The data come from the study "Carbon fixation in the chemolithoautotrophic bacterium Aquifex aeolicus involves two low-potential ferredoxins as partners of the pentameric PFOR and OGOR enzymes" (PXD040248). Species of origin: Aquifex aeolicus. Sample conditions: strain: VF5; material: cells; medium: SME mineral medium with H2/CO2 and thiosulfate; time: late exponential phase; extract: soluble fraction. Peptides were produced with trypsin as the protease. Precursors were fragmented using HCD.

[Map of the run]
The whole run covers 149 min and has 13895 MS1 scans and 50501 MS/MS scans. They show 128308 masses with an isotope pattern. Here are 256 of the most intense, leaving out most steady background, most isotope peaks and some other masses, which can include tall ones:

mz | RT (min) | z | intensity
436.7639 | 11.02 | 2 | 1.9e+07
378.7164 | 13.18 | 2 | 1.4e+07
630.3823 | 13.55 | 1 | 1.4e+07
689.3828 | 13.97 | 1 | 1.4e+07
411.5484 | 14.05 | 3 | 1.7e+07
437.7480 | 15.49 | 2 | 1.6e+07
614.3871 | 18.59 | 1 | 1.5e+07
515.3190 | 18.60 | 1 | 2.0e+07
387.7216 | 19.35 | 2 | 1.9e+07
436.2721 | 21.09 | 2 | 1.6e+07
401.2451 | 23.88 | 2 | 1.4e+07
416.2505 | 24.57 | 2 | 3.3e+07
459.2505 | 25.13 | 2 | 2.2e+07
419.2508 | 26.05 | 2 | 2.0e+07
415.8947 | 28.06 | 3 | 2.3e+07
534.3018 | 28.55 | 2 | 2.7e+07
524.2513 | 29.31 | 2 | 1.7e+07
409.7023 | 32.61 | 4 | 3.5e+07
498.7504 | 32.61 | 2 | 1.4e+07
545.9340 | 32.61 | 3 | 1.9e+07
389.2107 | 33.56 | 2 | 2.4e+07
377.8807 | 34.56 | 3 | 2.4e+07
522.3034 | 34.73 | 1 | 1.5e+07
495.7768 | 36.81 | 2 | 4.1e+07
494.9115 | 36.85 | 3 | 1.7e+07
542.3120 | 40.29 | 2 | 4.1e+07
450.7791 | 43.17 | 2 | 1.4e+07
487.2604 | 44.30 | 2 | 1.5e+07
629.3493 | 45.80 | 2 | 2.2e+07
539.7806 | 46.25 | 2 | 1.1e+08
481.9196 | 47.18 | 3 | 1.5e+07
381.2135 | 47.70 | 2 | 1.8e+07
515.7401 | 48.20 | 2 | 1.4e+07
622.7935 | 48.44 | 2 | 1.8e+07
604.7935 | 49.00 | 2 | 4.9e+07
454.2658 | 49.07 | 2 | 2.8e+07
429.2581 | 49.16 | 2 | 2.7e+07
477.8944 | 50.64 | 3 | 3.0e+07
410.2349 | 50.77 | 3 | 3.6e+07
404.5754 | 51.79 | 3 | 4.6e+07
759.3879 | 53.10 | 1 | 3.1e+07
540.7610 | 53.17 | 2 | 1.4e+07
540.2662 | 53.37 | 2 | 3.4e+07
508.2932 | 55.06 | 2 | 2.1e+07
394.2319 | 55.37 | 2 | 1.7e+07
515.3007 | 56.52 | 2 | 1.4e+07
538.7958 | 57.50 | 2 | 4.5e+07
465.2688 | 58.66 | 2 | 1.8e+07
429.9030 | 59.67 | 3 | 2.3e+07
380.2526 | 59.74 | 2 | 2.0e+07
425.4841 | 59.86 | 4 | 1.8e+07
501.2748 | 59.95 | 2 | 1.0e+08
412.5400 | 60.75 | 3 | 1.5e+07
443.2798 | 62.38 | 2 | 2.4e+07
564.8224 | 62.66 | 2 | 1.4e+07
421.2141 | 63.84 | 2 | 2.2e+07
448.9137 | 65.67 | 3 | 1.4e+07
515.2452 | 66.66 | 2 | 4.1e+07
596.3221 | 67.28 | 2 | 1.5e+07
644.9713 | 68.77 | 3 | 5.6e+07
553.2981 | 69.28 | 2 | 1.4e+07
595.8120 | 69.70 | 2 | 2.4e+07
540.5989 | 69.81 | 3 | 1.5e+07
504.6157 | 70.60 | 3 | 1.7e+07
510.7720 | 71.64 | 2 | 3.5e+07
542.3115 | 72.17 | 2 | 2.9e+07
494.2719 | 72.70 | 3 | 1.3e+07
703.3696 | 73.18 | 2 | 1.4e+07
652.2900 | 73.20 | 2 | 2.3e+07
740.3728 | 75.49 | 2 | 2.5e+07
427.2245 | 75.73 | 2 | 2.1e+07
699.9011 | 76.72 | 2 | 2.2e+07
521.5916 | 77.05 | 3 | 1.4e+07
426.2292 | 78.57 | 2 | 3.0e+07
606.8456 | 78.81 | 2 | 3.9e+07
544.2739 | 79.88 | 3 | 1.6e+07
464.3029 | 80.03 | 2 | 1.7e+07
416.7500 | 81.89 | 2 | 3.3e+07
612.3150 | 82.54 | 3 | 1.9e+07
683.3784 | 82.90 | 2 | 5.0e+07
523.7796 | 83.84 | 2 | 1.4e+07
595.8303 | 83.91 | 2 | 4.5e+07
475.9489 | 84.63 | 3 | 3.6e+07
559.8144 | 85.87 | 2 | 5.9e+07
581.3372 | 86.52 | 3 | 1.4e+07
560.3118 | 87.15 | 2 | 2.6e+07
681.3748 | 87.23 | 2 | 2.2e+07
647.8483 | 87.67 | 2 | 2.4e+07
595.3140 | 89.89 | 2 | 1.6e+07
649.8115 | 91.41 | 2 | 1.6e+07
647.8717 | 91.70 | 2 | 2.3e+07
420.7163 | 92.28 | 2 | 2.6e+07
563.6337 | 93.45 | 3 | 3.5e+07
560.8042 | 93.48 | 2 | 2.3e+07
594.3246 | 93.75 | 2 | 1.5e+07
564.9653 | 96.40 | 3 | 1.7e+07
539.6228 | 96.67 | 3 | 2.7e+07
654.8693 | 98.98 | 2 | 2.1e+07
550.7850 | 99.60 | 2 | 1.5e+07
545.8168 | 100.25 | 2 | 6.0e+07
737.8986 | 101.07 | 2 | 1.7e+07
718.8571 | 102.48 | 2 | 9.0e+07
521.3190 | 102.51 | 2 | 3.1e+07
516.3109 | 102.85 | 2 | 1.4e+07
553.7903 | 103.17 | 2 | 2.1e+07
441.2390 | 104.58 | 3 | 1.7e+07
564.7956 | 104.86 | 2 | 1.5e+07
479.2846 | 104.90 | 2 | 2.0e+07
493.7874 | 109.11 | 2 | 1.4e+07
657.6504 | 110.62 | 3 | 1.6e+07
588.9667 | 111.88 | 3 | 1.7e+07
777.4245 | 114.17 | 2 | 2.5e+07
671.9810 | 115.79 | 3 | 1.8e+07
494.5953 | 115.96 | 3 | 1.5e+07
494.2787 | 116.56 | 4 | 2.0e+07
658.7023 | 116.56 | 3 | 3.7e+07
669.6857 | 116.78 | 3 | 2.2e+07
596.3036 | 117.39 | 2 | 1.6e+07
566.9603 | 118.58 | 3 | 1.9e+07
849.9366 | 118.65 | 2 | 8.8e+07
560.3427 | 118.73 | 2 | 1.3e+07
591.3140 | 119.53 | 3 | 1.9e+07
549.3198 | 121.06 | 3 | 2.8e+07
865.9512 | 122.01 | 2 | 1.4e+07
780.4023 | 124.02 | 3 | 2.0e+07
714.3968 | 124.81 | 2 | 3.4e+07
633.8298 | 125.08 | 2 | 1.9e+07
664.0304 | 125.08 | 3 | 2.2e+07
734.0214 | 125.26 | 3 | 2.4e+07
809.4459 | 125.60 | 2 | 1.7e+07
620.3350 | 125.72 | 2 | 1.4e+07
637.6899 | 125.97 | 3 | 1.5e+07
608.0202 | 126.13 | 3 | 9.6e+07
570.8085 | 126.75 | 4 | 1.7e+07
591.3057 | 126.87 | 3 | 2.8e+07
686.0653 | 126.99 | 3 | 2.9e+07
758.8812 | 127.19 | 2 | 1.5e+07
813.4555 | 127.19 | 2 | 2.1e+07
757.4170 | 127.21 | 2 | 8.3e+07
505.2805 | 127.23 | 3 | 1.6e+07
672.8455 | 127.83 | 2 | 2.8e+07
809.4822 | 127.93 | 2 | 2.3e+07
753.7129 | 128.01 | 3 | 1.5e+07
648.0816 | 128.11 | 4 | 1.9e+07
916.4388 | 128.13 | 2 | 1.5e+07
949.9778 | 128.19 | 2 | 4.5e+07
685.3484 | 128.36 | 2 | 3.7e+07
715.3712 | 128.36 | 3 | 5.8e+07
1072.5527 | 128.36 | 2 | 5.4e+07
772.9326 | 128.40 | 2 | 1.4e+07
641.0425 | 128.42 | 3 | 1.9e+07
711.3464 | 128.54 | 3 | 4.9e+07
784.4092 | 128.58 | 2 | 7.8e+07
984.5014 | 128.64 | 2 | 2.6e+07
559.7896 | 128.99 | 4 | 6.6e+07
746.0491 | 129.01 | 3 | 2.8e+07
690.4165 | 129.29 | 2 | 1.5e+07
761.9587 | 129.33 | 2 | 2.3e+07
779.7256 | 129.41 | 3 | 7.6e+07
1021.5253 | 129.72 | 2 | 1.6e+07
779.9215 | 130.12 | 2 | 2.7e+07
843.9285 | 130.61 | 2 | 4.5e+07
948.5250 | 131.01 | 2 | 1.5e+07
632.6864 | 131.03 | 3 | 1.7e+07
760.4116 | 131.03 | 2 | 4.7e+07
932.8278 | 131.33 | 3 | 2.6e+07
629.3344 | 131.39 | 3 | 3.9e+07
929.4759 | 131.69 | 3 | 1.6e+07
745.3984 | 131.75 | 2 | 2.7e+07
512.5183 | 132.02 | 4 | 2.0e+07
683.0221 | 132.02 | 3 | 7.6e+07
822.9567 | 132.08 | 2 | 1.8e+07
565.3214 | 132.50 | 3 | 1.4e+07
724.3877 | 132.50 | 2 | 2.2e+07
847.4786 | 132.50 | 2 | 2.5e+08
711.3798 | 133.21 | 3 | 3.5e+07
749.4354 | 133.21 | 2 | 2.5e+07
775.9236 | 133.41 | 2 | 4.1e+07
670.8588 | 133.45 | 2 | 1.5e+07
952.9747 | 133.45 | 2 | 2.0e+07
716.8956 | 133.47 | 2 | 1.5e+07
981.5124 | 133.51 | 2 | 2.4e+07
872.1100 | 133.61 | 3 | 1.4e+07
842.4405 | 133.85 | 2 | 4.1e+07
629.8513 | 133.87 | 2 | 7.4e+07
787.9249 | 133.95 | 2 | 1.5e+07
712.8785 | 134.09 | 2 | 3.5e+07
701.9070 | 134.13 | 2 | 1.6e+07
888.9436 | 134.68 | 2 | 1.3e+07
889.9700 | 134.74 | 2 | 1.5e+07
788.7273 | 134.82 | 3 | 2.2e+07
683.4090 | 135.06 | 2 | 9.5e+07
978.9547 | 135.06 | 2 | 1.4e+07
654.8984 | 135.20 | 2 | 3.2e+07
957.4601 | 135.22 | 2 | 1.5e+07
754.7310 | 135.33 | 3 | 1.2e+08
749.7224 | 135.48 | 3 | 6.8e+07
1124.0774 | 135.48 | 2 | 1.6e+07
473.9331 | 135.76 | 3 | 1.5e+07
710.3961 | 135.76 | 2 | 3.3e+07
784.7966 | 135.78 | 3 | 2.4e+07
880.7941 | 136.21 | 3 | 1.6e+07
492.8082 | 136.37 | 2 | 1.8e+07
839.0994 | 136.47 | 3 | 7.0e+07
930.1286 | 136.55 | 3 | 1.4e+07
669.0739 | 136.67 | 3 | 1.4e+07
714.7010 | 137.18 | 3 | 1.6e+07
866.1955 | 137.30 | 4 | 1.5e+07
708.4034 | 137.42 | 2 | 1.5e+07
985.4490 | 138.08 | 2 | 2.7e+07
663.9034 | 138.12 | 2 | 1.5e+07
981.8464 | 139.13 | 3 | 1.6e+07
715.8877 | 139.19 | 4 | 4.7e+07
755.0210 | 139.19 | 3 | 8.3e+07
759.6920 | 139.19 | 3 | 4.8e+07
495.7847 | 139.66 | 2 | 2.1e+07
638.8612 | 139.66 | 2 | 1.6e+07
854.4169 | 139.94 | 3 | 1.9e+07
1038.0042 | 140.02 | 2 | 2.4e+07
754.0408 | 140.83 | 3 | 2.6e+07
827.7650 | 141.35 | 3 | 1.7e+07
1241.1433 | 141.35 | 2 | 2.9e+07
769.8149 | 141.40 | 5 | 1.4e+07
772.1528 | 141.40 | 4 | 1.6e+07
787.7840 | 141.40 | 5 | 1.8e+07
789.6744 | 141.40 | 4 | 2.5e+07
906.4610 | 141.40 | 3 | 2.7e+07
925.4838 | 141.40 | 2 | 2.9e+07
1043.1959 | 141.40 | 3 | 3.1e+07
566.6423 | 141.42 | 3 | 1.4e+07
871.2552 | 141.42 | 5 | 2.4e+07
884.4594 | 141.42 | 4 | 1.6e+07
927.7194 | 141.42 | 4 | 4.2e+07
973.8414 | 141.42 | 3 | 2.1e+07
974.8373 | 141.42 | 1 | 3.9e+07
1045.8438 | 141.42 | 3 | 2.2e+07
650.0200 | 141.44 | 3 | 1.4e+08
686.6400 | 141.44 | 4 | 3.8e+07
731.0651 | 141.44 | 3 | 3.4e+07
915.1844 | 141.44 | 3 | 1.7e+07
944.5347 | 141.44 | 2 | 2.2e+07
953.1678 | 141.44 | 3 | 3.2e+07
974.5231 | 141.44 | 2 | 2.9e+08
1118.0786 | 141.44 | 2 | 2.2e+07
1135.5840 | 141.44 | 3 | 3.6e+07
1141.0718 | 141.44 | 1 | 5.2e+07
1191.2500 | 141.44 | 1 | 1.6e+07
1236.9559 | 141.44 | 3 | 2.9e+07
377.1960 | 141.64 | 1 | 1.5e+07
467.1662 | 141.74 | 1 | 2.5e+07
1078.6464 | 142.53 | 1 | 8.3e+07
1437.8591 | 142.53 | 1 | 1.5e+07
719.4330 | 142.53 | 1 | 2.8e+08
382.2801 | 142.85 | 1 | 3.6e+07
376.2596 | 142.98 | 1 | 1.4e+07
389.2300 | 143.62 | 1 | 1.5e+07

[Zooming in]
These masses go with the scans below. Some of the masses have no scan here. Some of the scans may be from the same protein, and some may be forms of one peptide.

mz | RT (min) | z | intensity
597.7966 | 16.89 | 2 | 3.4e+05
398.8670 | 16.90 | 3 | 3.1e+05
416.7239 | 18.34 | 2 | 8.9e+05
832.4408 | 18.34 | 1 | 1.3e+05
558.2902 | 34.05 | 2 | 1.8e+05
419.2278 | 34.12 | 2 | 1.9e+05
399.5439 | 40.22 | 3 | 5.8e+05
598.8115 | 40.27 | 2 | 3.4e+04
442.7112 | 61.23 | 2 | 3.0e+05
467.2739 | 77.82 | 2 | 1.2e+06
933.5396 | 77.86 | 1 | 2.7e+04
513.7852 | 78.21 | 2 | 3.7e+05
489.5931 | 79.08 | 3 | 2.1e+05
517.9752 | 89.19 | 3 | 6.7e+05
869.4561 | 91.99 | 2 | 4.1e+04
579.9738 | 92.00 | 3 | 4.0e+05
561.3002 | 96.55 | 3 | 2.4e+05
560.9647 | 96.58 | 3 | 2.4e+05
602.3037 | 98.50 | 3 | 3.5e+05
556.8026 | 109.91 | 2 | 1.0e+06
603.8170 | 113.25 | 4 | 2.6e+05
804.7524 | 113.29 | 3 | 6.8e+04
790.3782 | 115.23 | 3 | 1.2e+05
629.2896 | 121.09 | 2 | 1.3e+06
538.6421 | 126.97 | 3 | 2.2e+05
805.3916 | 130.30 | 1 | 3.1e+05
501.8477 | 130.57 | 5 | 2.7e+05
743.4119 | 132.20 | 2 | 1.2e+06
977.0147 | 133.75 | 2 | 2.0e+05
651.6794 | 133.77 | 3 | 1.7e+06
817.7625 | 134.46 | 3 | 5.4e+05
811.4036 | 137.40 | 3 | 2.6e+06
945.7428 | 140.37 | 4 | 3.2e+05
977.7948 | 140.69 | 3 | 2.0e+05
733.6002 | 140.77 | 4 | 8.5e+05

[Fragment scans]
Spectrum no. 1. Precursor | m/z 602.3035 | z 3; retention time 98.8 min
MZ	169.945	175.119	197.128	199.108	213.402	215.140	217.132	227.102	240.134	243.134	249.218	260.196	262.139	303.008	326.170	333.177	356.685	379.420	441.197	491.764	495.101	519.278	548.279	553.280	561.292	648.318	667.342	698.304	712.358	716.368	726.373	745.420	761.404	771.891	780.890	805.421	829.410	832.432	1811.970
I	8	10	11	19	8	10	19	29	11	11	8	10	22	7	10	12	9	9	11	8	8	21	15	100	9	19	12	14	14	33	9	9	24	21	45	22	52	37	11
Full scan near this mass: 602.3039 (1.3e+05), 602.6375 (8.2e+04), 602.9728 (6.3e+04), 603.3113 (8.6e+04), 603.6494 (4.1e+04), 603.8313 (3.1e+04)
First choice: FPEVDQEKAIESVADK
Confidence: 99%
From: Methyltransferase regulatory domain-containing protein (aq_1085, O67177)
Peak assignments: 553.28 (y15+++); 829.41 (y15++); 780.89 (y14++); 832.43 (y8); 716.37 (y13++); 227.10 (int. PE); 761.40 (y7); 262.14 (y2); 771.89 (y14-H2O++); 519.28 (y5); 199.11 (int. PE-CO); 648.32 (y6); 217.13 (a2); 698.30 (b6-H2O); 333.18 (y3); 441.20 (int. PEVD); 243.13 (int. IE); 326.17 (int. PEV); 215.14 (int. IE-CO)

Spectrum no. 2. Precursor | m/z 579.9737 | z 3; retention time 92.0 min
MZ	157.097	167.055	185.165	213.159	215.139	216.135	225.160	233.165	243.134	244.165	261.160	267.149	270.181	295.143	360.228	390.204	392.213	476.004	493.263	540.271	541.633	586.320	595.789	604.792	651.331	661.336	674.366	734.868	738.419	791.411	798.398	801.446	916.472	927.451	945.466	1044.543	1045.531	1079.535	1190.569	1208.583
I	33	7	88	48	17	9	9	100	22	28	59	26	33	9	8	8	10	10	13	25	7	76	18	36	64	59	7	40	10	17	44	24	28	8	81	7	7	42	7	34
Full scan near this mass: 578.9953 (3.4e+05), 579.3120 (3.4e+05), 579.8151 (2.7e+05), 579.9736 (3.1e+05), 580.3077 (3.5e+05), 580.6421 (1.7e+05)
First choice: GVLFIEYDSKPGSTPK
Confidence: 99%
From: Methyltransferase regulatory domain-containing protein (aq_1085, O67177)
Peak assignments: 233.17 (int. LF-CO); 185.17 (int. VL-CO); 586.32 (y6); 661.34 (y12++); 261.16 (int. LF); 213.16 (int. VL); 1079.54 (y10); 734.87 (y13++); 604.79 (y11++); 1208.58 (y11); 270.18 (b3); 157.10 (b2); 244.17 (y2); 916.47 (y9); 540.27 (y10++); 801.45 (y8); 243.13 (int. IE); 595.79 (y11-H2O++); 791.41 (y14++); 215.14 (int. IE-CO); 216.14 (int. SK); 360.23 (int. VLF); 390.20 (int. FIE); 1190.57 (y11-H2O)

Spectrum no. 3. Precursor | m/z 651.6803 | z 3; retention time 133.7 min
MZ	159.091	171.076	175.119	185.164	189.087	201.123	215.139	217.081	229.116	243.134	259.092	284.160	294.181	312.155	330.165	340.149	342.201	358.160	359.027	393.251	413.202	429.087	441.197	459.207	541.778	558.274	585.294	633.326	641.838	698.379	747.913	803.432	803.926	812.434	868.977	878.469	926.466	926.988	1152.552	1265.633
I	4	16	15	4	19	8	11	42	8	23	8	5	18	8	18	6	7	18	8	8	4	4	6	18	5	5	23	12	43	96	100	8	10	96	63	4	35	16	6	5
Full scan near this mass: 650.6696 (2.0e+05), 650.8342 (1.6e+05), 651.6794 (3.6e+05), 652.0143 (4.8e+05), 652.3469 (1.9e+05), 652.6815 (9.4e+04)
First choice: TDLEVILSRPSYFWAR
Confidence: 99%
From: Methyltransferase regulatory domain-containing protein (aq_1085, O67177)
Peak assignments: 747.91 (y12++); 698.38 (y11++); 812.43 (y13++); 868.98 (y14++); 641.84 (y10++); 217.08 (b2); 243.13 (int. LE); 585.29 (y9++); 189.09 (a2); 330.17 (b3); 459.21 (b4); 358.16 (int. DLE); 175.12 (y1); 633.33 (y10-NH3++); 215.14 (int. LE-CO); 803.93 (y13-NH3++); 312.16 (b3-H2O); 229.12 (int. DL); 803.43 (y13-H2O++); 201.12 (int. LS); 342.20 (int. LEV); 1152.55 (y9-NH3); 340.15 (int. DLE-H2O); 441.20 (b4-H2O); 541.78 (y8++); 1265.63 (y10-NH3); 558.27 (b5); 159.09 (immonium W)

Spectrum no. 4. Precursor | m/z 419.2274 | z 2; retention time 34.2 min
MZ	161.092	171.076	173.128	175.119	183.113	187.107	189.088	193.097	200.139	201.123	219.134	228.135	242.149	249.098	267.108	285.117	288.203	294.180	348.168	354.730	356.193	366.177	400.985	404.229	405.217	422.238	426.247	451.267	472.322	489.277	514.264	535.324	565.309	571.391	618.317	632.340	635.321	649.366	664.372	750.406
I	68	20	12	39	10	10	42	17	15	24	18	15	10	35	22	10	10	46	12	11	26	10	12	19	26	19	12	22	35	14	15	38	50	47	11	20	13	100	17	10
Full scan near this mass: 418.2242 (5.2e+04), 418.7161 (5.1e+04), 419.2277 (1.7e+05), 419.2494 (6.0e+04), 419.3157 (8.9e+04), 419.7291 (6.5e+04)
First choice: STNLQFK
Confidence: 99%
From: Riboflavin synthase (ribE, O67604)
Peak assignments: 649.37 (y5); 161.09 (a2); 294.18 (y2); 189.09 (b2); 535.32 (y4); 405.22 (y3-NH3); 356.19 (int. NLQ); 632.34 (y5-NH3); 171.08 (b2-H2O); 404.23 (y3-H2O); 422.24 (y3); 200.14 (int. NL-CO); 228.14 (int. NL); 750.41 (y6); 242.15 (int. LQ); 285.12 (b3-H2O)

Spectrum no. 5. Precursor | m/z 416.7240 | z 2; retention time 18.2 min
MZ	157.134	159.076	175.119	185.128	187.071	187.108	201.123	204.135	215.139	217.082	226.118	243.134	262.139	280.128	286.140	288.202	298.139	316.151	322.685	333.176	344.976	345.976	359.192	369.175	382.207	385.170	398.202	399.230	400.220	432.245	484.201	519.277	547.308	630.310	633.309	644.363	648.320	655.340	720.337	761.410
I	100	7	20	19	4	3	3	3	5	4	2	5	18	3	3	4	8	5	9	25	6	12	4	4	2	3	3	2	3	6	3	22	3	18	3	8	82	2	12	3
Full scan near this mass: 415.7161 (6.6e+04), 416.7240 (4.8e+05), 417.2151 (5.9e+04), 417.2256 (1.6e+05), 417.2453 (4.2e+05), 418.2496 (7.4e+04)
Compared with scan 1, this peptide measures about 972.46 Da lighter. Shared peaks include that scan's y2, y3, y5, y6 and y7.
First choice: AIESVADK
Confidence: 99%
From: Methyltransferase regulatory domain-containing protein (aq_1085, O67177)
Peak assignments: 157.13 (a2); 648.32 (y6); 333.18 (y3); 519.28 (y5); 185.13 (b2); 630.31 (y6-H2O); 262.14 (y2); 159.08 (int. AD-CO); 432.25 (y4); 316.15 (y3-NH3); 243.13 (int. IE); 215.14 (int. IE-CO); 187.07 (int. AD); 217.08 (int. ES); 187.11 (int. SV); 761.41 (y7); 286.14 (int. VAD)

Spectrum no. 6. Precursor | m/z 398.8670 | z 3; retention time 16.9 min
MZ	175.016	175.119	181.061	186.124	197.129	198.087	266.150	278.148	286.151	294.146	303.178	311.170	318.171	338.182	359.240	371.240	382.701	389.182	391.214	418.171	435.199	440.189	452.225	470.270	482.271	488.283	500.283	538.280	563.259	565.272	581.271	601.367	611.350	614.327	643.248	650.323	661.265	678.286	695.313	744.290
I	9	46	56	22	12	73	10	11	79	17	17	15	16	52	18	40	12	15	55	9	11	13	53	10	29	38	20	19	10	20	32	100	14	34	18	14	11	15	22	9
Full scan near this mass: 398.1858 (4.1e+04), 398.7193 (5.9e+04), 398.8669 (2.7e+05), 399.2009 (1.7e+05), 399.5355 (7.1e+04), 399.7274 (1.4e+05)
First choice: REITNENYR
Confidence: 99%
From: Methyltransferase regulatory domain-containing protein (aq_1085, O67177)
Peak assignments: 286.15 (b2); 452.23 (y3); 338.18 (y2); 175.12 (y1); 371.24 (a3); 614.33 (b5); 581.27 (y4); 482.27 (b4-H2O); 695.31 (y5); 500.28 (b4); 678.29 (y5-NH3); 435.20 (y3-NH3); 563.26 (y4-H2O)

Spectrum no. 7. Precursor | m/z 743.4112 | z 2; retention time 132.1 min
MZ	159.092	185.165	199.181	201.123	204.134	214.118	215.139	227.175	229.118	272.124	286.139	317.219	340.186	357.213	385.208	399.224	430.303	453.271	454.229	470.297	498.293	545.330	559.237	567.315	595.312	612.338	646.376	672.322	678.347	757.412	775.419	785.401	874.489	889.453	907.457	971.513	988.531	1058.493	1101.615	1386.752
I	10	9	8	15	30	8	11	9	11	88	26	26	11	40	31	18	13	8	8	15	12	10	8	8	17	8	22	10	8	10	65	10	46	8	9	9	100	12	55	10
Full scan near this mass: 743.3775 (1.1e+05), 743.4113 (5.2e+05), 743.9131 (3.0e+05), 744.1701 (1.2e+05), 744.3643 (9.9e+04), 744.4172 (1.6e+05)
First choice: VGDLLNVETDILGK
Confidence: 99%
From: Riboflavin synthase (ribE, O67604)
Peak assignments: 988.53 (y9); 272.12 (b3); 775.42 (y7); 1101.62 (y10); 874.49 (y8); 357.21 (a4); 385.21 (b4); 204.13 (y2); 317.22 (y3); 286.14 (int. GDL); 646.38 (y6); 399.22 (int. GDLL); 595.31 (b6-NH3); 201.12 (int. DL-CO); 470.30 (a5); 430.30 (y4); 498.29 (b5); 229.12 (int. DL); 545.33 (y5); 757.41 (y7-H2O); 1386.75 (y13); 227.18 (int. LL); 971.51 (y9-NH3); 199.18 (int. LL-CO); 214.12 (int. NV); 612.34 (b6)

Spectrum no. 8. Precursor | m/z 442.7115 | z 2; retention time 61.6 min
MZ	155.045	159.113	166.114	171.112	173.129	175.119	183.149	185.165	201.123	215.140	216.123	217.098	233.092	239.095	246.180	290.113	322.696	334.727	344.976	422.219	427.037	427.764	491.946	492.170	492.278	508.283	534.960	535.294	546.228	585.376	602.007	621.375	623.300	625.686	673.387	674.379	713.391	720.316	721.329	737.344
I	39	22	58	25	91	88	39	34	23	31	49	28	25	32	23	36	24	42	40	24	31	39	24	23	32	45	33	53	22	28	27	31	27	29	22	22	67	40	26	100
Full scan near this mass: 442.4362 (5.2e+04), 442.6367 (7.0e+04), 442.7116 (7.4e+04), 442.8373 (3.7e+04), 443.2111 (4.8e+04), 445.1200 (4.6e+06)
First choice: FNDDFVK
Confidence: 99%
From: Methyltransferase regulatory domain-containing protein (aq_1085, O67177)
Peak assignments: 737.34 (y6); 720.32 (y6-NH3); 623.30 (y5); 246.18 (y2); 492.17 (b4)

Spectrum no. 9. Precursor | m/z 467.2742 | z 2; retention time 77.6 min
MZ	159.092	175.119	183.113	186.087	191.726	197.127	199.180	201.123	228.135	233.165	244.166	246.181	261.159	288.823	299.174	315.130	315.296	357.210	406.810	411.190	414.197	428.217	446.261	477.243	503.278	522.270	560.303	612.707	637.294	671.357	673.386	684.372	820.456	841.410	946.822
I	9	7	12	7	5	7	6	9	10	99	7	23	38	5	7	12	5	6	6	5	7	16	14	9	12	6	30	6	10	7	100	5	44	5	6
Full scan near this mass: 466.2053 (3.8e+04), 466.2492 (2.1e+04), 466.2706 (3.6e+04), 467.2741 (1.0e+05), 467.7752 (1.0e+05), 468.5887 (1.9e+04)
First choice: LFLNAEVK
Confidence: 99%
From: Methyltransferase regulatory domain-containing protein (aq_1085, O67177)
Peak assignments: 673.39 (y6); 233.17 (a2); 820.46 (y7); 261.16 (b2); 560.30 (y5); 246.18 (y2); 428.22 (int. LNAE); 446.26 (y4); 315.13 (int. NAE); 228.14 (int. LN); 414.20 (int. NAEV); 186.09 (int. NA); 357.21 (y3-H2O)

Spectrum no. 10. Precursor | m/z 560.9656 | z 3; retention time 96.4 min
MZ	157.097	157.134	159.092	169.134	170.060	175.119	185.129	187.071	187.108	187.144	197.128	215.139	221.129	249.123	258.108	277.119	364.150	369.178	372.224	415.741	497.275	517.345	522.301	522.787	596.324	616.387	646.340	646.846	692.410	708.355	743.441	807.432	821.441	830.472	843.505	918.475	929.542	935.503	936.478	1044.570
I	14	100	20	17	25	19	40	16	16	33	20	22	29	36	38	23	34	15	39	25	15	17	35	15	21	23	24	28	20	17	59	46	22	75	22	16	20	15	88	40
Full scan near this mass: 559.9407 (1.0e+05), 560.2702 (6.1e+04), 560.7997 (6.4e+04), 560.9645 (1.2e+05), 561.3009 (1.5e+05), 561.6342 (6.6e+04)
First choice: SSTLTFDVSPETLKR
Confidence: 99%
From: Riboflavin synthase (ribE, O67604)
Peak assignments: 830.47 (y7); 743.44 (y6); 1044.57 (y9); 372.22 (y6++); 258.11 (b3-H2O); 364.15 (int. TFD); 646.85 (y11++); 415.74 (y7++); 596.32 (y10++); 929.54 (y8); 175.12 (y1); 517.35 (y4); 522.79 (y9++)

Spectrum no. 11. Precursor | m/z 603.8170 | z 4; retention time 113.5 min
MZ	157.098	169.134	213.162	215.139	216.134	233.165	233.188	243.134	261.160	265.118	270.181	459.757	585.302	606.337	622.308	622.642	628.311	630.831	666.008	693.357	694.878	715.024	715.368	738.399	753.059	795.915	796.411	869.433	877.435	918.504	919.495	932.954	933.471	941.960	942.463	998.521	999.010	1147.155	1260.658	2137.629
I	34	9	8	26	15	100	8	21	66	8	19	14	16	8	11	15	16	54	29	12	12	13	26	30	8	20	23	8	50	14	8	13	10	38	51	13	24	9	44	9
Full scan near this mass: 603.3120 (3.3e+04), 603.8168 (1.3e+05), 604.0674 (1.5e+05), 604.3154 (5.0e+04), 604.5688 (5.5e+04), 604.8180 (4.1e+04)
Against scan 2, this peptide measures about 674.34 Da heavier. The peaks in common include scan 2's b2 and b3. Shifted by that mass, divided by the ion's charge: scan 2's y2 to 918.50 (y7 here), y6 to 1260.66 (y11 here), y10++ to 877.44 (y15++ here), y11++ to 941.96 (y16++ here), y12++ to 998.52 (y17++ here).
First choice: GVLFIEYDSKPGSTPKEEFIR
Confidence: 99%
From: Methyltransferase regulatory domain-containing protein (aq_1085, O67177)
Peak assignments: 233.17 (int. LF-CO); 261.16 (int. LF); 630.83 (y11++); 942.46 (y16++ isotope); 877.44 (y15++); 1260.66 (y11); 941.96 (y16++); 157.10 (b2); 738.40 (y13++); 666.01 (y17+++); 215.14 (int. IE-CO); 796.41 (b15++); 243.13 (int. IE); 795.92 (y14++); 270.18 (b3); 628.31 (y16+++); 585.30 (y15+++); 216.13 (int. SK); 459.76 (y7++); 918.50 (y7); 998.52 (y17++); 932.95 (y16-H2O++); 715.02 (y18+++); 693.36 (y5); 694.88 (y12++); 622.31 (y11-NH3++); 213.16 (int. VL)

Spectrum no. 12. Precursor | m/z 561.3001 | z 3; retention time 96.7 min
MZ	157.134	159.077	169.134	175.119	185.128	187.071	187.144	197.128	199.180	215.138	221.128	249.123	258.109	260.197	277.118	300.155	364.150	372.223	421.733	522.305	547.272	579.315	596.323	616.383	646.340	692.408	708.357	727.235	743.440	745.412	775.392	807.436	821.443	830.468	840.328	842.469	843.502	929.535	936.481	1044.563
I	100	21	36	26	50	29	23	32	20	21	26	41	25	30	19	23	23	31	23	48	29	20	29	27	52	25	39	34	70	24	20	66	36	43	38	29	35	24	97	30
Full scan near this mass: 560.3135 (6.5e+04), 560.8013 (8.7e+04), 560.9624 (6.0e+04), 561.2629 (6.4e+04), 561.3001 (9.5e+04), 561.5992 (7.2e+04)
First choice: SSTLTFDVSPETLKR at M+1
Confidence: 90%
From: Riboflavin synthase (ribE, O67604)
Peak assignments: 743.44 (y6); 830.47 (y7); 372.22 (y6++); 1044.56 (y9); 596.32 (y10++); 175.12 (y1); 258.11 (b3-H2O); 929.54 (y8); 364.15 (int. TFD)

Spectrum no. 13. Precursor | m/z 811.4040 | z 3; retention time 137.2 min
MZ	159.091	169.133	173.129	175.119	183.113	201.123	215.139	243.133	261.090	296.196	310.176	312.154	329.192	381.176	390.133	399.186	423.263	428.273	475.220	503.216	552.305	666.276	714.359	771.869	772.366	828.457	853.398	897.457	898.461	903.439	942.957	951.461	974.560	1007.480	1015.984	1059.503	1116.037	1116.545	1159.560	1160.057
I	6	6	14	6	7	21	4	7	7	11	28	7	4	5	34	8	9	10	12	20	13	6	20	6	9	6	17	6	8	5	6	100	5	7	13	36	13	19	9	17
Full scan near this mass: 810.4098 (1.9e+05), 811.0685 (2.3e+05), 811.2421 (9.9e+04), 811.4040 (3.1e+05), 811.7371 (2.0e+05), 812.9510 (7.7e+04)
First choice: LSLSEPVYDFFFVNSEEPRR at M+1
Confidence: 99%
From: Methyltransferase regulatory domain-containing protein (aq_1085, O67177)
Peak assignments: 951.46 (y15++); 1059.50 (y17++); 201.12 (b2); 714.36 (y11++); 1116.55 (y9-NH3); 1160.06 (y19++ isotope); 853.40 (y13++); 173.13 (a2); 1015.98 (y16++); 1116.04 (y18++); 475.22 (int. PVYD); 296.20 (b3-H2O); 428.27 (y3); 1159.56 (y19++); 772.37 (y12++ isotope); 183.11 (b2-H2O); 1007.48 (y16-NH3++); 175.12 (y1); 942.96 (y15-NH3++); 771.87 (y12++)

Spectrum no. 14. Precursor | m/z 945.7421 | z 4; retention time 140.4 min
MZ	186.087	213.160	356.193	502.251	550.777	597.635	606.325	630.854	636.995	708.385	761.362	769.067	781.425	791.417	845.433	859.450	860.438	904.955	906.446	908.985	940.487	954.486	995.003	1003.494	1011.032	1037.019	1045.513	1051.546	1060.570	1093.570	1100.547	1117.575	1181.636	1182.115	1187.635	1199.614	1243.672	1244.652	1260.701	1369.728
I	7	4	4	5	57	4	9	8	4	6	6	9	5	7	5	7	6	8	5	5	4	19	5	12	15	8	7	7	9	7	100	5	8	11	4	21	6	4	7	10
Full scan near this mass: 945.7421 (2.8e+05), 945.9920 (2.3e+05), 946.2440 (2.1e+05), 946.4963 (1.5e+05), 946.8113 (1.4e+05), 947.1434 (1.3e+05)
First choice: (ac)-M(ox)FTQVKPYLSLPGFSC(cam)VLVNAGIVPPDLNQNFR
Confidence: 60%
Runners-up: something unlisted, probability 40%
From: Methyltransferase regulatory domain-containing protein (aq_1085, O67177), if the peptide is right
Peak assignments: 1100.55 (y9); 550.78 (y9++); 1199.61 (y10); 1003.49 (y8); 1369.73 (y12); 186.09 (int. NA); 791.42 (y6); 502.25 (y8++); 906.45 (y7); 213.16 (int. VL); 356.19 (int. LNQ)

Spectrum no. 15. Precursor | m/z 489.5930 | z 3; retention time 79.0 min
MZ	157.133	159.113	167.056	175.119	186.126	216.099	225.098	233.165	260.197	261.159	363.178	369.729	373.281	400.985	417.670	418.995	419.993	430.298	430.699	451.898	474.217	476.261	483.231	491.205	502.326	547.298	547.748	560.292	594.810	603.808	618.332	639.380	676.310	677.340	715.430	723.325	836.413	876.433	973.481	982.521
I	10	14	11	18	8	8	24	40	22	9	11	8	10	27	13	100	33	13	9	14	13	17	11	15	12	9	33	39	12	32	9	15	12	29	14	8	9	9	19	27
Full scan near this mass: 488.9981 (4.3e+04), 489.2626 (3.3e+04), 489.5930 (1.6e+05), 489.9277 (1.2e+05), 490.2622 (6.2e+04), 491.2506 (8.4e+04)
First choice: IFSHDEVHELLK
Confidence: 99%
From: Methyltransferase regulatory domain-containing protein (aq_1085, O67177)
Peak assignments: 233.17 (a2); 560.29 (y9++); 547.75 (b9++); 603.81 (y10++); 677.34 (y11++); 982.52 (y8); 225.10 (int. SH); 260.20 (y2); 639.38 (y5); 451.90 (y11+++); 474.22 (b8-H2O++); 502.33 (y4); 594.81 (y10-H2O++); 483.23 (b8++); 373.28 (y3); 261.16 (b2); 369.73 (y6++)
Probable second peptide in the scan: HGPAIAAFTNPTVNSYHR [z=4] - 175.12 (y1); 363.18 (b4); 476.26 (b5); 547.30 (b6); 618.33 (b7); 876.43 (y7); 973.48 (y8)

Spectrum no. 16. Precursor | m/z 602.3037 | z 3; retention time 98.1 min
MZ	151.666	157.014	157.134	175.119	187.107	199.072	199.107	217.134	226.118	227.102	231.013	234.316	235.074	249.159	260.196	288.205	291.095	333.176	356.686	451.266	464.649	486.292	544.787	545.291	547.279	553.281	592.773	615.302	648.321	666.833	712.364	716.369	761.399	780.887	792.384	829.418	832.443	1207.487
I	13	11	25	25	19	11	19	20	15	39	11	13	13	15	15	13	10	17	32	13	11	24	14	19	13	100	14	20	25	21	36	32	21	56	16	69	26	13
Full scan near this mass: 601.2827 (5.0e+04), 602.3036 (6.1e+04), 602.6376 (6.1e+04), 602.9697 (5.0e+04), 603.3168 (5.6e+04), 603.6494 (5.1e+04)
The same precursor as scan 1. The peaks in common include scan 1's y3, y6, y7, y8, y13++, y14++, y15++ and y15+++.
First choice: FPEVDQEKAIESVADK
Confidence: 99%
From: Methyltransferase regulatory domain-containing protein (aq_1085, O67177)
Peak assignments: 553.28 (y15+++); 829.42 (y15++); 780.89 (y14++); 716.37 (y13++); 832.44 (y8); 648.32 (y6); 761.40 (y7); 666.83 (y12++); 217.13 (a2); 545.29 (y10++); 333.18 (y3)

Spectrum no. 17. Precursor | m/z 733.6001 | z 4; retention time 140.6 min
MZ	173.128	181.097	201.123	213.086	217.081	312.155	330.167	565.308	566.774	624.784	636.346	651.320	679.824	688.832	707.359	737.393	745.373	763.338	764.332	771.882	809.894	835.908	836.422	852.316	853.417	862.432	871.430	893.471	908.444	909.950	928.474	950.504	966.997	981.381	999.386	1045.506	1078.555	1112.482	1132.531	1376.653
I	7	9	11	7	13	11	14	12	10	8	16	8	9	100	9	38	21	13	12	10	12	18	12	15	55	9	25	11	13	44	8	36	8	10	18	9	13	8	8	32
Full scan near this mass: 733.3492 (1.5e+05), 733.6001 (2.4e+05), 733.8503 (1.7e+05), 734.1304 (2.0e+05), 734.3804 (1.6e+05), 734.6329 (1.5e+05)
First choice: ETEETFDFIISEIPFSHAFEEERK at M+1
Confidence: 90%
From: Methyltransferase regulatory domain-containing protein (aq_1085, O67177)
Peak assignments: 688.83 (y11++); 853.42 (y14++); 909.95 (y15++); 1376.65 (y11); 745.37 (y12++); 999.39 (b8); 852.32 (b7); 330.17 (int. ISE); 908.44 (y7); 217.08 (int. SE); 809.89 (y13++); 201.12 (int. IS); 312.16 (int. ISE-H2O); 566.77 (y9++); 981.38 (b8-H2O); 679.82 (y11-H2O++); 1045.51 (y8); 1112.48 (b9); 1132.53 (y9); 213.09 (b2-H2O); 173.13 (int. IS-CO)

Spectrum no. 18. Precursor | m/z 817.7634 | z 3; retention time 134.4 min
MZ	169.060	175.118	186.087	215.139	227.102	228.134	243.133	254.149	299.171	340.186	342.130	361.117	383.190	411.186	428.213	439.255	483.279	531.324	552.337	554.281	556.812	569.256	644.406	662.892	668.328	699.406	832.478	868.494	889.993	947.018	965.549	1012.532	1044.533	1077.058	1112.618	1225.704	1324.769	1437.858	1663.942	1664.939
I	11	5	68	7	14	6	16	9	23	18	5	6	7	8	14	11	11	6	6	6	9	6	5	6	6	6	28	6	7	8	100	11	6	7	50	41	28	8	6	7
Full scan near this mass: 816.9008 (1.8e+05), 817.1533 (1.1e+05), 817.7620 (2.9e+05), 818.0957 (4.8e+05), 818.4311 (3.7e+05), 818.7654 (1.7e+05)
First choice: ANLEMNDPEIVLFPSHLATLAR
Confidence: 99%
From: Methyltransferase regulatory domain-containing protein (aq_1085, O67177)
Peak assignments: 965.55 (y9); 186.09 (b2); 1112.62 (y10); 1225.70 (y11); 832.48 (y15++); 1324.77 (y12); 299.17 (b3); 340.19 (int. PEI); 243.13 (int. LE); 227.10 (int. PE); 428.21 (b4); 483.28 (y9++); 1012.53 (y18++); 169.06 (b2-NH3); 439.26 (int. PEIV); 556.81 (y10++); 947.02 (y17++); 1437.86 (y13); 411.19 (b4-NH3); 215.14 (int. TL); 1077.06 (y19++); 889.99 (y16++); 1664.94 (y15 isotope); 552.34 (int. PEIVL); 361.12 (int. MND); 1663.94 (y15); 228.13 (int. NL); 868.49 (y8); 531.32 (y5); 699.41 (int. PEIVLF); 662.89 (y12++); 342.13 (int. DPE); 644.41 (y6); 175.12 (y1)

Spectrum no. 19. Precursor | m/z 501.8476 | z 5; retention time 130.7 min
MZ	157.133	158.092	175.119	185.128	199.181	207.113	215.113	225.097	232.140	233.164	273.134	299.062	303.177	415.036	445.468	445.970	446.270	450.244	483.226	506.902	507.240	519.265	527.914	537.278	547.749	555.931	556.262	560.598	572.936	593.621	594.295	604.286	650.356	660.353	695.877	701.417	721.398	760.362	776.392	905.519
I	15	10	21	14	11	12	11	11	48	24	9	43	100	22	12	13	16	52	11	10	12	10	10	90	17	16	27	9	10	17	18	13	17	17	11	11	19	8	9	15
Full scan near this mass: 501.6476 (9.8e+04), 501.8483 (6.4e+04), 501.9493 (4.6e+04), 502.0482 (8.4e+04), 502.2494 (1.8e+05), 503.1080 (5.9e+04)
First choice: IFSHDEVHELLKDC(cam)MLSFAGR at M+1
Confidence: 90%
From: Methyltransferase regulatory domain-containing protein (aq_1085, O67177)
Peak assignments: 303.18 (y3); 537.28 (y5); 450.24 (y4); 232.14 (y2); 233.16 (a2); 175.12 (y1); 547.75 (b9++); 650.36 (y6); 604.29 (b10++); 483.23 (b8++); 225.10 (int. SH); 215.11 (y2-NH3); 519.27 (y5-H2O); 158.09 (y1-NH3)

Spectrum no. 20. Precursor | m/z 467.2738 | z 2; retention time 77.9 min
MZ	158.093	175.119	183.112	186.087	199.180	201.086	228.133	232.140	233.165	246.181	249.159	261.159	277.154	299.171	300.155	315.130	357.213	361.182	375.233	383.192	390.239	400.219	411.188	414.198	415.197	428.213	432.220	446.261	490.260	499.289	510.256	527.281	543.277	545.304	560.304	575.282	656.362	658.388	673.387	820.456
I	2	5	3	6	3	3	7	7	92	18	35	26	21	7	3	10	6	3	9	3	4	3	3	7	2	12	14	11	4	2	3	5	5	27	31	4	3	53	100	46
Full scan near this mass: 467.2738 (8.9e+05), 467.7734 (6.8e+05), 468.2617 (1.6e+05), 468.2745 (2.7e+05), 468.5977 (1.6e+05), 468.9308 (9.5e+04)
Same precursor as scan 9 and at about the same time. Shared peaks include that scan's b2, y2, y4, y5, y6 and y7.
First choice: LFLNAEVK
Confidence: 99%
From: Methyltransferase regulatory domain-containing protein (aq_1085, O67177)
Peak assignments: 673.39 (y6); 233.17 (a2); 820.46 (y7); 560.30 (y5); 261.16 (b2); 246.18 (y2); 428.21 (int. LNAE); 446.26 (y4); 315.13 (int. NAE); 299.17 (int. LNA); 228.13 (int. LN); 414.20 (int. NAEV); 186.09 (int. NA); 357.21 (y3-H2O); 543.28 (y5-NH3); 201.09 (int. AE); 300.16 (int. AEV); 656.36 (y6-NH3); 158.09 (int. NA-CO)
Probable second peptide in the scan: IYLLAEGR [z=2] - 175.12 (y1); 232.14 (y2); 277.15 (b2); 361.18 (y3); 390.24 (b3); 432.22 (y4); 545.30 (y5); 658.39 (y6)

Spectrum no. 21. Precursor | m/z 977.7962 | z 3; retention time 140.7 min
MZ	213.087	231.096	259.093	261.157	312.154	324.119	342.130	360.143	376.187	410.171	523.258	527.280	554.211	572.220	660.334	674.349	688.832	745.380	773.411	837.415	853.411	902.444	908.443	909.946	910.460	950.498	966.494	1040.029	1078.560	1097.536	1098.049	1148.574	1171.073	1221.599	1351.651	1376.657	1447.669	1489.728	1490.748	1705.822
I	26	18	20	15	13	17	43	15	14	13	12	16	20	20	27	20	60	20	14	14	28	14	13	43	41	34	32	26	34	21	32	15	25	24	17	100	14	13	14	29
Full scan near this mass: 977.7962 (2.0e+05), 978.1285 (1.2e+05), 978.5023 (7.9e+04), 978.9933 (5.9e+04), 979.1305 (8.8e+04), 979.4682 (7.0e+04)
First choice: ETEETFDFIISEIPFSHAFEEERK at M+1
Confidence: 99%
From: Methyltransferase regulatory domain-containing protein (aq_1085, O67177)
Peak assignments: 1376.66 (y11); 688.83 (y11++); 342.13 (b3-H2O); 909.95 (y15++); 966.49 (y16++); 1705.82 (y14); 853.41 (y14++); 1040.03 (y17++); 213.09 (b2-H2O); 1171.07 (y19++); 1221.60 (y20++); 1097.54 (y18++); 745.38 (y12++); 572.22 (b5-H2O); 259.09 (int. EE); 231.10 (b2); 360.14 (b3); 261.16 (int. FI); 837.42 (y6); 376.19 (int. DFI); 908.44 (y7); 410.17 (int. FDF); 1489.73 (y12); 523.26 (y8++)

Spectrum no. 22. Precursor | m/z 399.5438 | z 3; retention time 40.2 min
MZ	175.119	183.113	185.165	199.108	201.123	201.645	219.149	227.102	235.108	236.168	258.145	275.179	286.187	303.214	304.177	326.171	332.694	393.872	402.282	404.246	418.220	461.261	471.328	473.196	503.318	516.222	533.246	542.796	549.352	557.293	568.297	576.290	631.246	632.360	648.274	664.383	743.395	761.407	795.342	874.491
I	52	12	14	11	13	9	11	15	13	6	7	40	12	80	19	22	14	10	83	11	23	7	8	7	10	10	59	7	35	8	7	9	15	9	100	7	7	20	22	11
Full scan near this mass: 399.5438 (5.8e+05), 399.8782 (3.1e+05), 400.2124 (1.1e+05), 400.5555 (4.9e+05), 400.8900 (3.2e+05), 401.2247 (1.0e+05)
First choice: RFNDDFVKR
Confidence: 99%
From: Methyltransferase regulatory domain-containing protein (aq_1085, O67177)
Peak assignments: 648.27 (b5); 402.28 (y3); 303.21 (y2); 533.25 (b4); 175.12 (y1); 275.18 (y4++); 549.35 (y4); 418.22 (b3); 795.34 (b6); 304.18 (b2); 631.25 (b5-NH3); 332.69 (y5++); 286.19 (y2-NH3); 516.22 (b4-NH3); 393.87 (parent-NH3+++); 201.65 (y3++); 664.38 (y5)

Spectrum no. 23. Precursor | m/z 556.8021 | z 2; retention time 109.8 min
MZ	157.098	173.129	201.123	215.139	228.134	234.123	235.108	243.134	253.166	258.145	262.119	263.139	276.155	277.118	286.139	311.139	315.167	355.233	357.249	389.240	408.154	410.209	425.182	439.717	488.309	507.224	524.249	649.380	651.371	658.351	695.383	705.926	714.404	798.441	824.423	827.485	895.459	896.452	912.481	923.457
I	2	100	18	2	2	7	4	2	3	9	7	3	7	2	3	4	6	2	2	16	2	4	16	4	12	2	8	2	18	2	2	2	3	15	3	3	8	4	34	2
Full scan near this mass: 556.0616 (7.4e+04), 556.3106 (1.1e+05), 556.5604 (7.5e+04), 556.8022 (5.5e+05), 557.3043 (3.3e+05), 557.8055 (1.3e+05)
First choice: SLNFYVLEK
Confidence: 99%
From: Methyltransferase regulatory domain-containing protein (aq_1085, O67177)
Peak assignments: 173.13 (a2); 912.48 (y7); 651.37 (y5); 201.12 (b2); 389.24 (y3); 425.18 (int. NFY); 798.44 (y6); 488.31 (y4); 258.15 (y2-H2O); 524.25 (int. NFYV); 895.46 (y7-NH3); 276.16 (y2); 234.12 (int. NF-CO); 262.12 (int. NF); 315.17 (b3); 311.14 (int. FY); 410.21 (int. FYV); 263.14 (int. YV); 243.13 (int. LE); 215.14 (int. LE-CO); 228.13 (int. LN)

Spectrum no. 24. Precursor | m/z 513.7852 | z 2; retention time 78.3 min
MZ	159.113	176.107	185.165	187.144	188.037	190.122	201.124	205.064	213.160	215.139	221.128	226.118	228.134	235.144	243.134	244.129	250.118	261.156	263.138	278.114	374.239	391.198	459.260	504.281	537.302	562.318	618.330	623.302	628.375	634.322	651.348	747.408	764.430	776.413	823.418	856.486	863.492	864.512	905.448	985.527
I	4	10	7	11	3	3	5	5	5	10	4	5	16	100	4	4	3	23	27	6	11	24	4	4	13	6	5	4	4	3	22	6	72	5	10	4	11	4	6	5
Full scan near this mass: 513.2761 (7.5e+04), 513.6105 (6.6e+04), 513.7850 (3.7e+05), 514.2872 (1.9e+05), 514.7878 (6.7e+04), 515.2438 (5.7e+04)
First choice: YVINYLNK
Confidence: 99%
From: Riboflavin synthase (ribE, O67604)
Peak assignments: 235.14 (a2); 764.43 (y6); 263.14 (b2); 391.20 (int. INY); 261.16 (y2); 651.35 (y5); 228.13 (int. IN); 537.30 (y4); 863.49 (y7); 374.24 (y3); 185.17 (int. VI-CO); 278.11 (int. NY); 747.41 (y6-NH3); 213.16 (int. VI); 244.13 (y2-NH3); 504.28 (int. INYL); 634.32 (y5-NH3); 250.12 (int. NY-CO)

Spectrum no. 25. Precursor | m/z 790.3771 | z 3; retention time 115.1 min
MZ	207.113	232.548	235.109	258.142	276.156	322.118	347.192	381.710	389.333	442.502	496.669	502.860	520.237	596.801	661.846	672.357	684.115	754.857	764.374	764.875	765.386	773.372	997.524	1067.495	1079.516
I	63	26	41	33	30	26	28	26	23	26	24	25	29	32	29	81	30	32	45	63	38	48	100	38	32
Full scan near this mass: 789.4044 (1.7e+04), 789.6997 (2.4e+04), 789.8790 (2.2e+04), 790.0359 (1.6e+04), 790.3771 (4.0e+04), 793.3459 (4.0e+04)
First choice: no reliable match

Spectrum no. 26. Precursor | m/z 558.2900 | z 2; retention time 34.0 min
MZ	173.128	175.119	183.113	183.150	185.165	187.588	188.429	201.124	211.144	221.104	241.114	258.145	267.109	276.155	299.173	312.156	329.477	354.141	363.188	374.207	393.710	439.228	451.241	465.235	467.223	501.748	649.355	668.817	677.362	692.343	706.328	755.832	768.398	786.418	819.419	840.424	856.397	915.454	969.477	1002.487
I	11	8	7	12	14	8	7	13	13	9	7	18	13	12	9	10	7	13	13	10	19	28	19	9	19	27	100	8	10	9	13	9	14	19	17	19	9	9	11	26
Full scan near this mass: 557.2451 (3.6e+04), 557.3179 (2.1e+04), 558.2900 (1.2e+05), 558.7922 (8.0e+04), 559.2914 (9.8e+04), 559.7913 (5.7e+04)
First choice: LSEHPLYEK
Confidence: 99%
From: Methyltransferase regulatory domain-containing protein (aq_1085, O67177)
Peak assignments: 649.36 (y5); 439.23 (a4); 501.75 (y8++); 1002.49 (y8); 786.42 (y6); 467.22 (b4); 393.71 (y6++); 840.42 (b7); 258.15 (y2-H2O); 768.40 (y6-H2O); 354.14 (int. SEH); 211.14 (int. PL); 201.12 (b2); 267.11 (int. EH); 183.15 (int. PL-CO); 276.16 (y2); 173.13 (a2); 969.48 (b8); 312.16 (b3-H2O); 374.21 (int. PLY); 677.36 (b6); 915.45 (y7); 183.11 (b2-H2O)

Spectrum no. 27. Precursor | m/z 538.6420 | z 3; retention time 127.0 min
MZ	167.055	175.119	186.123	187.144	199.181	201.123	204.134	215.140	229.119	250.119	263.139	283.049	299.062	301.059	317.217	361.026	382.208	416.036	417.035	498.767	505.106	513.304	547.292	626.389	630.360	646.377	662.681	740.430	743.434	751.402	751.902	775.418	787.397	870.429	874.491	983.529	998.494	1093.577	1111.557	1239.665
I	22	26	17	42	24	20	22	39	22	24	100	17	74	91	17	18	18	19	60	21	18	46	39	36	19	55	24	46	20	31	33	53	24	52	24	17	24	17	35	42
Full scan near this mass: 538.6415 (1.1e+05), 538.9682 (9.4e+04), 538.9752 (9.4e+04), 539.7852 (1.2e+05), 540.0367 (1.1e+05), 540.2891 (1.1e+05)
Relative to scan 7, this peptide measures about 128.10 Da heavier. The peaks in common include scan 7's y2, y3, y6, y7 and y8. Moved by the same mass: scan 7's b4 to 513.30 (b5 here), b5 to 626.39 (b6 here), b6 to 740.43 (b7 here).
First choice: KVGDLLNVETDILGK
Confidence: 99%
From: Riboflavin synthase (ribE, O67604)
Peak assignments: 646.38 (y6); 775.42 (y7); 740.43 (b7); 513.30 (b5); 626.39 (b6); 874.49 (y8); 204.13 (y2); 382.21 (b4-H2O); 186.12 (y2-H2O); 317.22 (y3)

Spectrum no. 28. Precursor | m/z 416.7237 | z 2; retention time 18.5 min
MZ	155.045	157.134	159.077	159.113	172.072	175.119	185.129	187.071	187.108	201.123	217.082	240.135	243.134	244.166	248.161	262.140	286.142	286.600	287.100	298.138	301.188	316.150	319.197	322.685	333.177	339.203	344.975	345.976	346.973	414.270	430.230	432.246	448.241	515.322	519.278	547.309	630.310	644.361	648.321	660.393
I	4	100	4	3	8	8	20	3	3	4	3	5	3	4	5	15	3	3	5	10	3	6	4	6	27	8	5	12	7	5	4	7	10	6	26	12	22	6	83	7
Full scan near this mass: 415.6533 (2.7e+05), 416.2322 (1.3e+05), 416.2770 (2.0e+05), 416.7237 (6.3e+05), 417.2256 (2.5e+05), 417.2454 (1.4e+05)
The same precursor as scan 5 and at about the same time. The peaks in common include scan 5's b2, y2, y3, y4, y5 and y6.
First choice: AIESVADK
Confidence: 99%
From: Methyltransferase regulatory domain-containing protein (aq_1085, O67177)
Peak assignments: 157.13 (a2); 648.32 (y6); 333.18 (y3); 519.28 (y5); 630.31 (y6-H2O); 185.13 (b2); 262.14 (y2); 432.25 (y4); 316.15 (y3-NH3); 159.08 (int. AD-CO); 217.08 (int. ES); 243.13 (int. IE); 286.14 (int. VAD); 187.07 (int. AD); 187.11 (int. SV); 159.11 (int. SV-CO)
Probable second peptide in the scan: GNLVEATK [z=2] - 172.07 (b2); 248.16 (y2); 319.20 (y3); 448.24 (y4); 547.31 (y5); 660.39 (y6)

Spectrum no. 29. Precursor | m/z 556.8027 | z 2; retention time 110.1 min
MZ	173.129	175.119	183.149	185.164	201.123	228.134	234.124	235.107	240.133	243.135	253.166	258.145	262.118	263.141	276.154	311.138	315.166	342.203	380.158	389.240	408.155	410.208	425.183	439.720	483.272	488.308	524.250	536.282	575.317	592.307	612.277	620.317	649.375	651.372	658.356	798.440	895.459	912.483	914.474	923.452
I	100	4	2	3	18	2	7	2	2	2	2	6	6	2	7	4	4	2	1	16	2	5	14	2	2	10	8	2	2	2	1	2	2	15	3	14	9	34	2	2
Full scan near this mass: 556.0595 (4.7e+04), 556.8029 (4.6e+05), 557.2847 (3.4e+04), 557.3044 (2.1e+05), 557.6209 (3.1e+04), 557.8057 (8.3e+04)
Same precursor as scan 23 and at about the same time. Recurring here: scan 23's b2, b3, y2, y3, y4, y5, y6 and y7.
First choice: SLNFYVLEK
Confidence: 99%
From: Methyltransferase regulatory domain-containing protein (aq_1085, O67177)
Peak assignments: 173.13 (a2); 912.48 (y7); 201.12 (b2); 389.24 (y3); 651.37 (y5); 425.18 (int. NFY); 798.44 (y6); 488.31 (y4); 895.46 (y7-NH3); 524.25 (int. NFYV); 234.12 (int. NF-CO); 276.15 (y2); 262.12 (int. NF); 258.15 (y2-H2O); 410.21 (int. FYV); 315.17 (b3); 311.14 (int. FY); 243.14 (int. LE); 342.20 (int. VLE); 228.13 (int. LN); 263.14 (int. YV)

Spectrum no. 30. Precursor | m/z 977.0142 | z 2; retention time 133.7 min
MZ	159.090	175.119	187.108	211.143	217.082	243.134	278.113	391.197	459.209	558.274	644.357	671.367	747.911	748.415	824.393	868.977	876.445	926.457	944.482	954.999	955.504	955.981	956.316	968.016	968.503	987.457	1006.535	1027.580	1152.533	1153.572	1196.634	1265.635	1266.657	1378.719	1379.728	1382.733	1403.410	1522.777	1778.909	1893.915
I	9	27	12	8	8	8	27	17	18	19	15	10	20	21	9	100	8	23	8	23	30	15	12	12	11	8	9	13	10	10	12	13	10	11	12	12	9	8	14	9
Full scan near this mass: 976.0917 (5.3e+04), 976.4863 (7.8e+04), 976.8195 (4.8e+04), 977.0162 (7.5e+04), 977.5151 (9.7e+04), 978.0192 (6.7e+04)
Same neutral mass as scan 3, in a different charge state and at about the same time. Recurring here: that scan's b2, b4, b5, y1, y12++ and y14++.
First choice: TDLEVILSRPSYFWAR
Confidence: 90%
From: Methyltransferase regulatory domain-containing protein (aq_1085, O67177)
Peak assignments: 868.98 (y14++); 175.12 (y1); 926.46 (y7); 748.42 (y12++ isotope); 747.91 (y12++); 558.27 (b5); 459.21 (b4); 1778.91 (b15); 1027.58 (b9); 1265.64 (y10-NH3); 968.02 (parent-H2O++); 1379.73 (y11-NH3 isotope); 1378.72 (y11-NH3); 968.50 (parent-NH3++); 671.37 (b6); 159.09 (immonium W); 243.13 (int. LE); 217.08 (b2)

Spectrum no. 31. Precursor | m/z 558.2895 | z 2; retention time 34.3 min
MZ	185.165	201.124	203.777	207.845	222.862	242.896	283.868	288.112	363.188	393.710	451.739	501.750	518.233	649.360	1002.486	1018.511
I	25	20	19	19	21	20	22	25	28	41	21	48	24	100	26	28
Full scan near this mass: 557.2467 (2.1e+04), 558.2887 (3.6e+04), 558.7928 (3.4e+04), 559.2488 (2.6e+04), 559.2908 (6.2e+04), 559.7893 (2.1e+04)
The same precursor as scan 26 and at about the same time. The peaks in common include scan 26's b2, y5, y6++, y8 and y8++.
First choice: LSEHPLYEK
Confidence: 98%
From: Methyltransferase regulatory domain-containing protein (aq_1085, O67177)
Peak assignments: 649.36 (y5); 501.75 (y8++); 393.71 (y6++); 1002.49 (y8); 201.12 (b2)

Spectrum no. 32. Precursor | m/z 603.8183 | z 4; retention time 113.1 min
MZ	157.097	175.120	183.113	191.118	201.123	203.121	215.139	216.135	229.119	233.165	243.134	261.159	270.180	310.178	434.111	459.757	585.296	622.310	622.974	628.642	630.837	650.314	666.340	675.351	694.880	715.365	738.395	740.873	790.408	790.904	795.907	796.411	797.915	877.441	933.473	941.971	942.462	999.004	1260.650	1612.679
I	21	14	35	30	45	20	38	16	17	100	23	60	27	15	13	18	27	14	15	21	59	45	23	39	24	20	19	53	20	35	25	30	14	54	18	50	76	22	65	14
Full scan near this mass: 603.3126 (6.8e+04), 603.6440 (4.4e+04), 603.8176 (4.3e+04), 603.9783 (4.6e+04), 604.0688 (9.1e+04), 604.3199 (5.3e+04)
The same precursor as scan 11 and at about the same time. Recurring here: scan 11's y11, y11++, y12++, y13++, y14++, y15++, y15+++ and y16++.
First choice: GVLFIEYDSKPGSTPKEEFIR
Confidence: 99%
From: Methyltransferase regulatory domain-containing protein (aq_1085, O67177)
Peak assignments: 1260.65 (y11); 630.84 (y11++); 877.44 (y15++); 941.97 (y16++); 675.35 (y5-H2O); 796.41 (b15++); 585.30 (y15+++); 270.18 (b3); 795.91 (y14++); 694.88 (y12++); 157.10 (b2); 738.40 (y13++); 459.76 (y7++); 622.31 (y11-NH3++); 175.12 (y1)

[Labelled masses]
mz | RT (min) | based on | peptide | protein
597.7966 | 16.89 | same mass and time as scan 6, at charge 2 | REITNENYR | Methyltransferase regulatory domain-containing protein (O67177)
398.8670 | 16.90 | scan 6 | REITNENYR | Methyltransferase regulatory domain-containing protein (O67177)
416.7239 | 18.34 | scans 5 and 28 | AIESVADK | Methyltransferase regulatory domain-containing protein (O67177)
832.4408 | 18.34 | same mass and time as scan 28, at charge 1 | AIESVADK | Methyltransferase regulatory domain-containing protein (O67177)
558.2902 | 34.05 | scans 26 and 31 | LSEHPLYEK | Methyltransferase regulatory domain-containing protein (O67177)
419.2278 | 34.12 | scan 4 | STNLQFK | ribE
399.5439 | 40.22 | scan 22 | RFNDDFVKR | Methyltransferase regulatory domain-containing protein (O67177)
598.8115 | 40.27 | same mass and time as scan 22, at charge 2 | RFNDDFVKR | Methyltransferase regulatory domain-containing protein (O67177)
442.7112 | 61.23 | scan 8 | FNDDFVK | Methyltransferase regulatory domain-containing protein (O67177)
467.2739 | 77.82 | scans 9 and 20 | LFLNAEVK | Methyltransferase regulatory domain-containing protein (O67177)
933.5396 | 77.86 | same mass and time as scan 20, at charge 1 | LFLNAEVK | Methyltransferase regulatory domain-containing protein (O67177)
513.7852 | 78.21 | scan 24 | YVINYLNK | ribE
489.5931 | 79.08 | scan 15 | IFSHDEVHELLK | Methyltransferase regulatory domain-containing protein (O67177)
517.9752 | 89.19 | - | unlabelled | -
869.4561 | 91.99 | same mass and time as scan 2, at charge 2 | GVLFIEYDSKPGSTPK | Methyltransferase regulatory domain-containing protein (O67177)
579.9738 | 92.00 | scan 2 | GVLFIEYDSKPGSTPK | Methyltransferase regulatory domain-containing protein (O67177)
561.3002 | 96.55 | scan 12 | SSTLTFDVSPETLKR at M+1 | ribE
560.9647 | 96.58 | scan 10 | SSTLTFDVSPETLKR | ribE
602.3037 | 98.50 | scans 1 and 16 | FPEVDQEKAIESVADK | Methyltransferase regulatory domain-containing protein (O67177)
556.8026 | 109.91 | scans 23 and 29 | SLNFYVLEK | Methyltransferase regulatory domain-containing protein (O67177)
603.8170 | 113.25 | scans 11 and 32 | GVLFIEYDSKPGSTPKEEFIR | Methyltransferase regulatory domain-containing protein (O67177)
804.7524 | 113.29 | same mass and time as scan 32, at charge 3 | GVLFIEYDSKPGSTPKEEFIR | Methyltransferase regulatory domain-containing protein (O67177)
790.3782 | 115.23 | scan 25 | unlabelled | -
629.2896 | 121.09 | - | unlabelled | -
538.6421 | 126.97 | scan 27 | KVGDLLNVETDILGK | ribE
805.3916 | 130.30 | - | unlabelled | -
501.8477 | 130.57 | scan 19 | IFSHDEVHELLKDC(cam)MLSFAGR at M+1 | Methyltransferase regulatory domain-containing protein (O67177)
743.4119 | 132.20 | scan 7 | VGDLLNVETDILGK | ribE
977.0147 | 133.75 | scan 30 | TDLEVILSRPSYFWAR | Methyltransferase regulatory domain-containing protein (O67177)
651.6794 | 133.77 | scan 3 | TDLEVILSRPSYFWAR | Methyltransferase regulatory domain-containing protein (O67177)
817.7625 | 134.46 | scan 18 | ANLEMNDPEIVLFPSHLATLAR | Methyltransferase regulatory domain-containing protein (O67177)
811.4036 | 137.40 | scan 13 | LSLSEPVYDFFFVNSEEPRR at M+1 | Methyltransferase regulatory domain-containing protein (O67177)
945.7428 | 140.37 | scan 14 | (ac)-M(ox)FTQVKPYLSLPGFSC(cam)VLVNAGIVPPDLNQNFR (uncertain) | Methyltransferase regulatory domain-containing protein (O67177), if the peptide is right
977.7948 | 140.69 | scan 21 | ETEETFDFIISEIPFSHAFEEERK at M+1 | Methyltransferase regulatory domain-containing protein (O67177)
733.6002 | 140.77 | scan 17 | ETEETFDFIISEIPFSHAFEEERK at M+1 | Methyltransferase regulatory domain-containing protein (O67177)

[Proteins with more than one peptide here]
- Scans 1, 2, 3, 5, 6, 8, 9, 11, 13, 15, 16, 17, 18, 19, 20, 21, 22, 23, 26, 28, 29, 30, 31 and 32: 16 peptides of Methyltransferase regulatory domain-containing protein (aq_1085, O67177). These scans cover residues 42-58, 65-88, 102-122, 138-153, 167-226, 254-269 and 293-321 of its 469 residues. Scan 14 may belong here too.
- Scans 4, 7, 10, 12, 24 and 27: 5 peptides of Riboflavin synthase (ribE, O67604). These scans cover residues 53-67 and 164-193 of its 207 residues.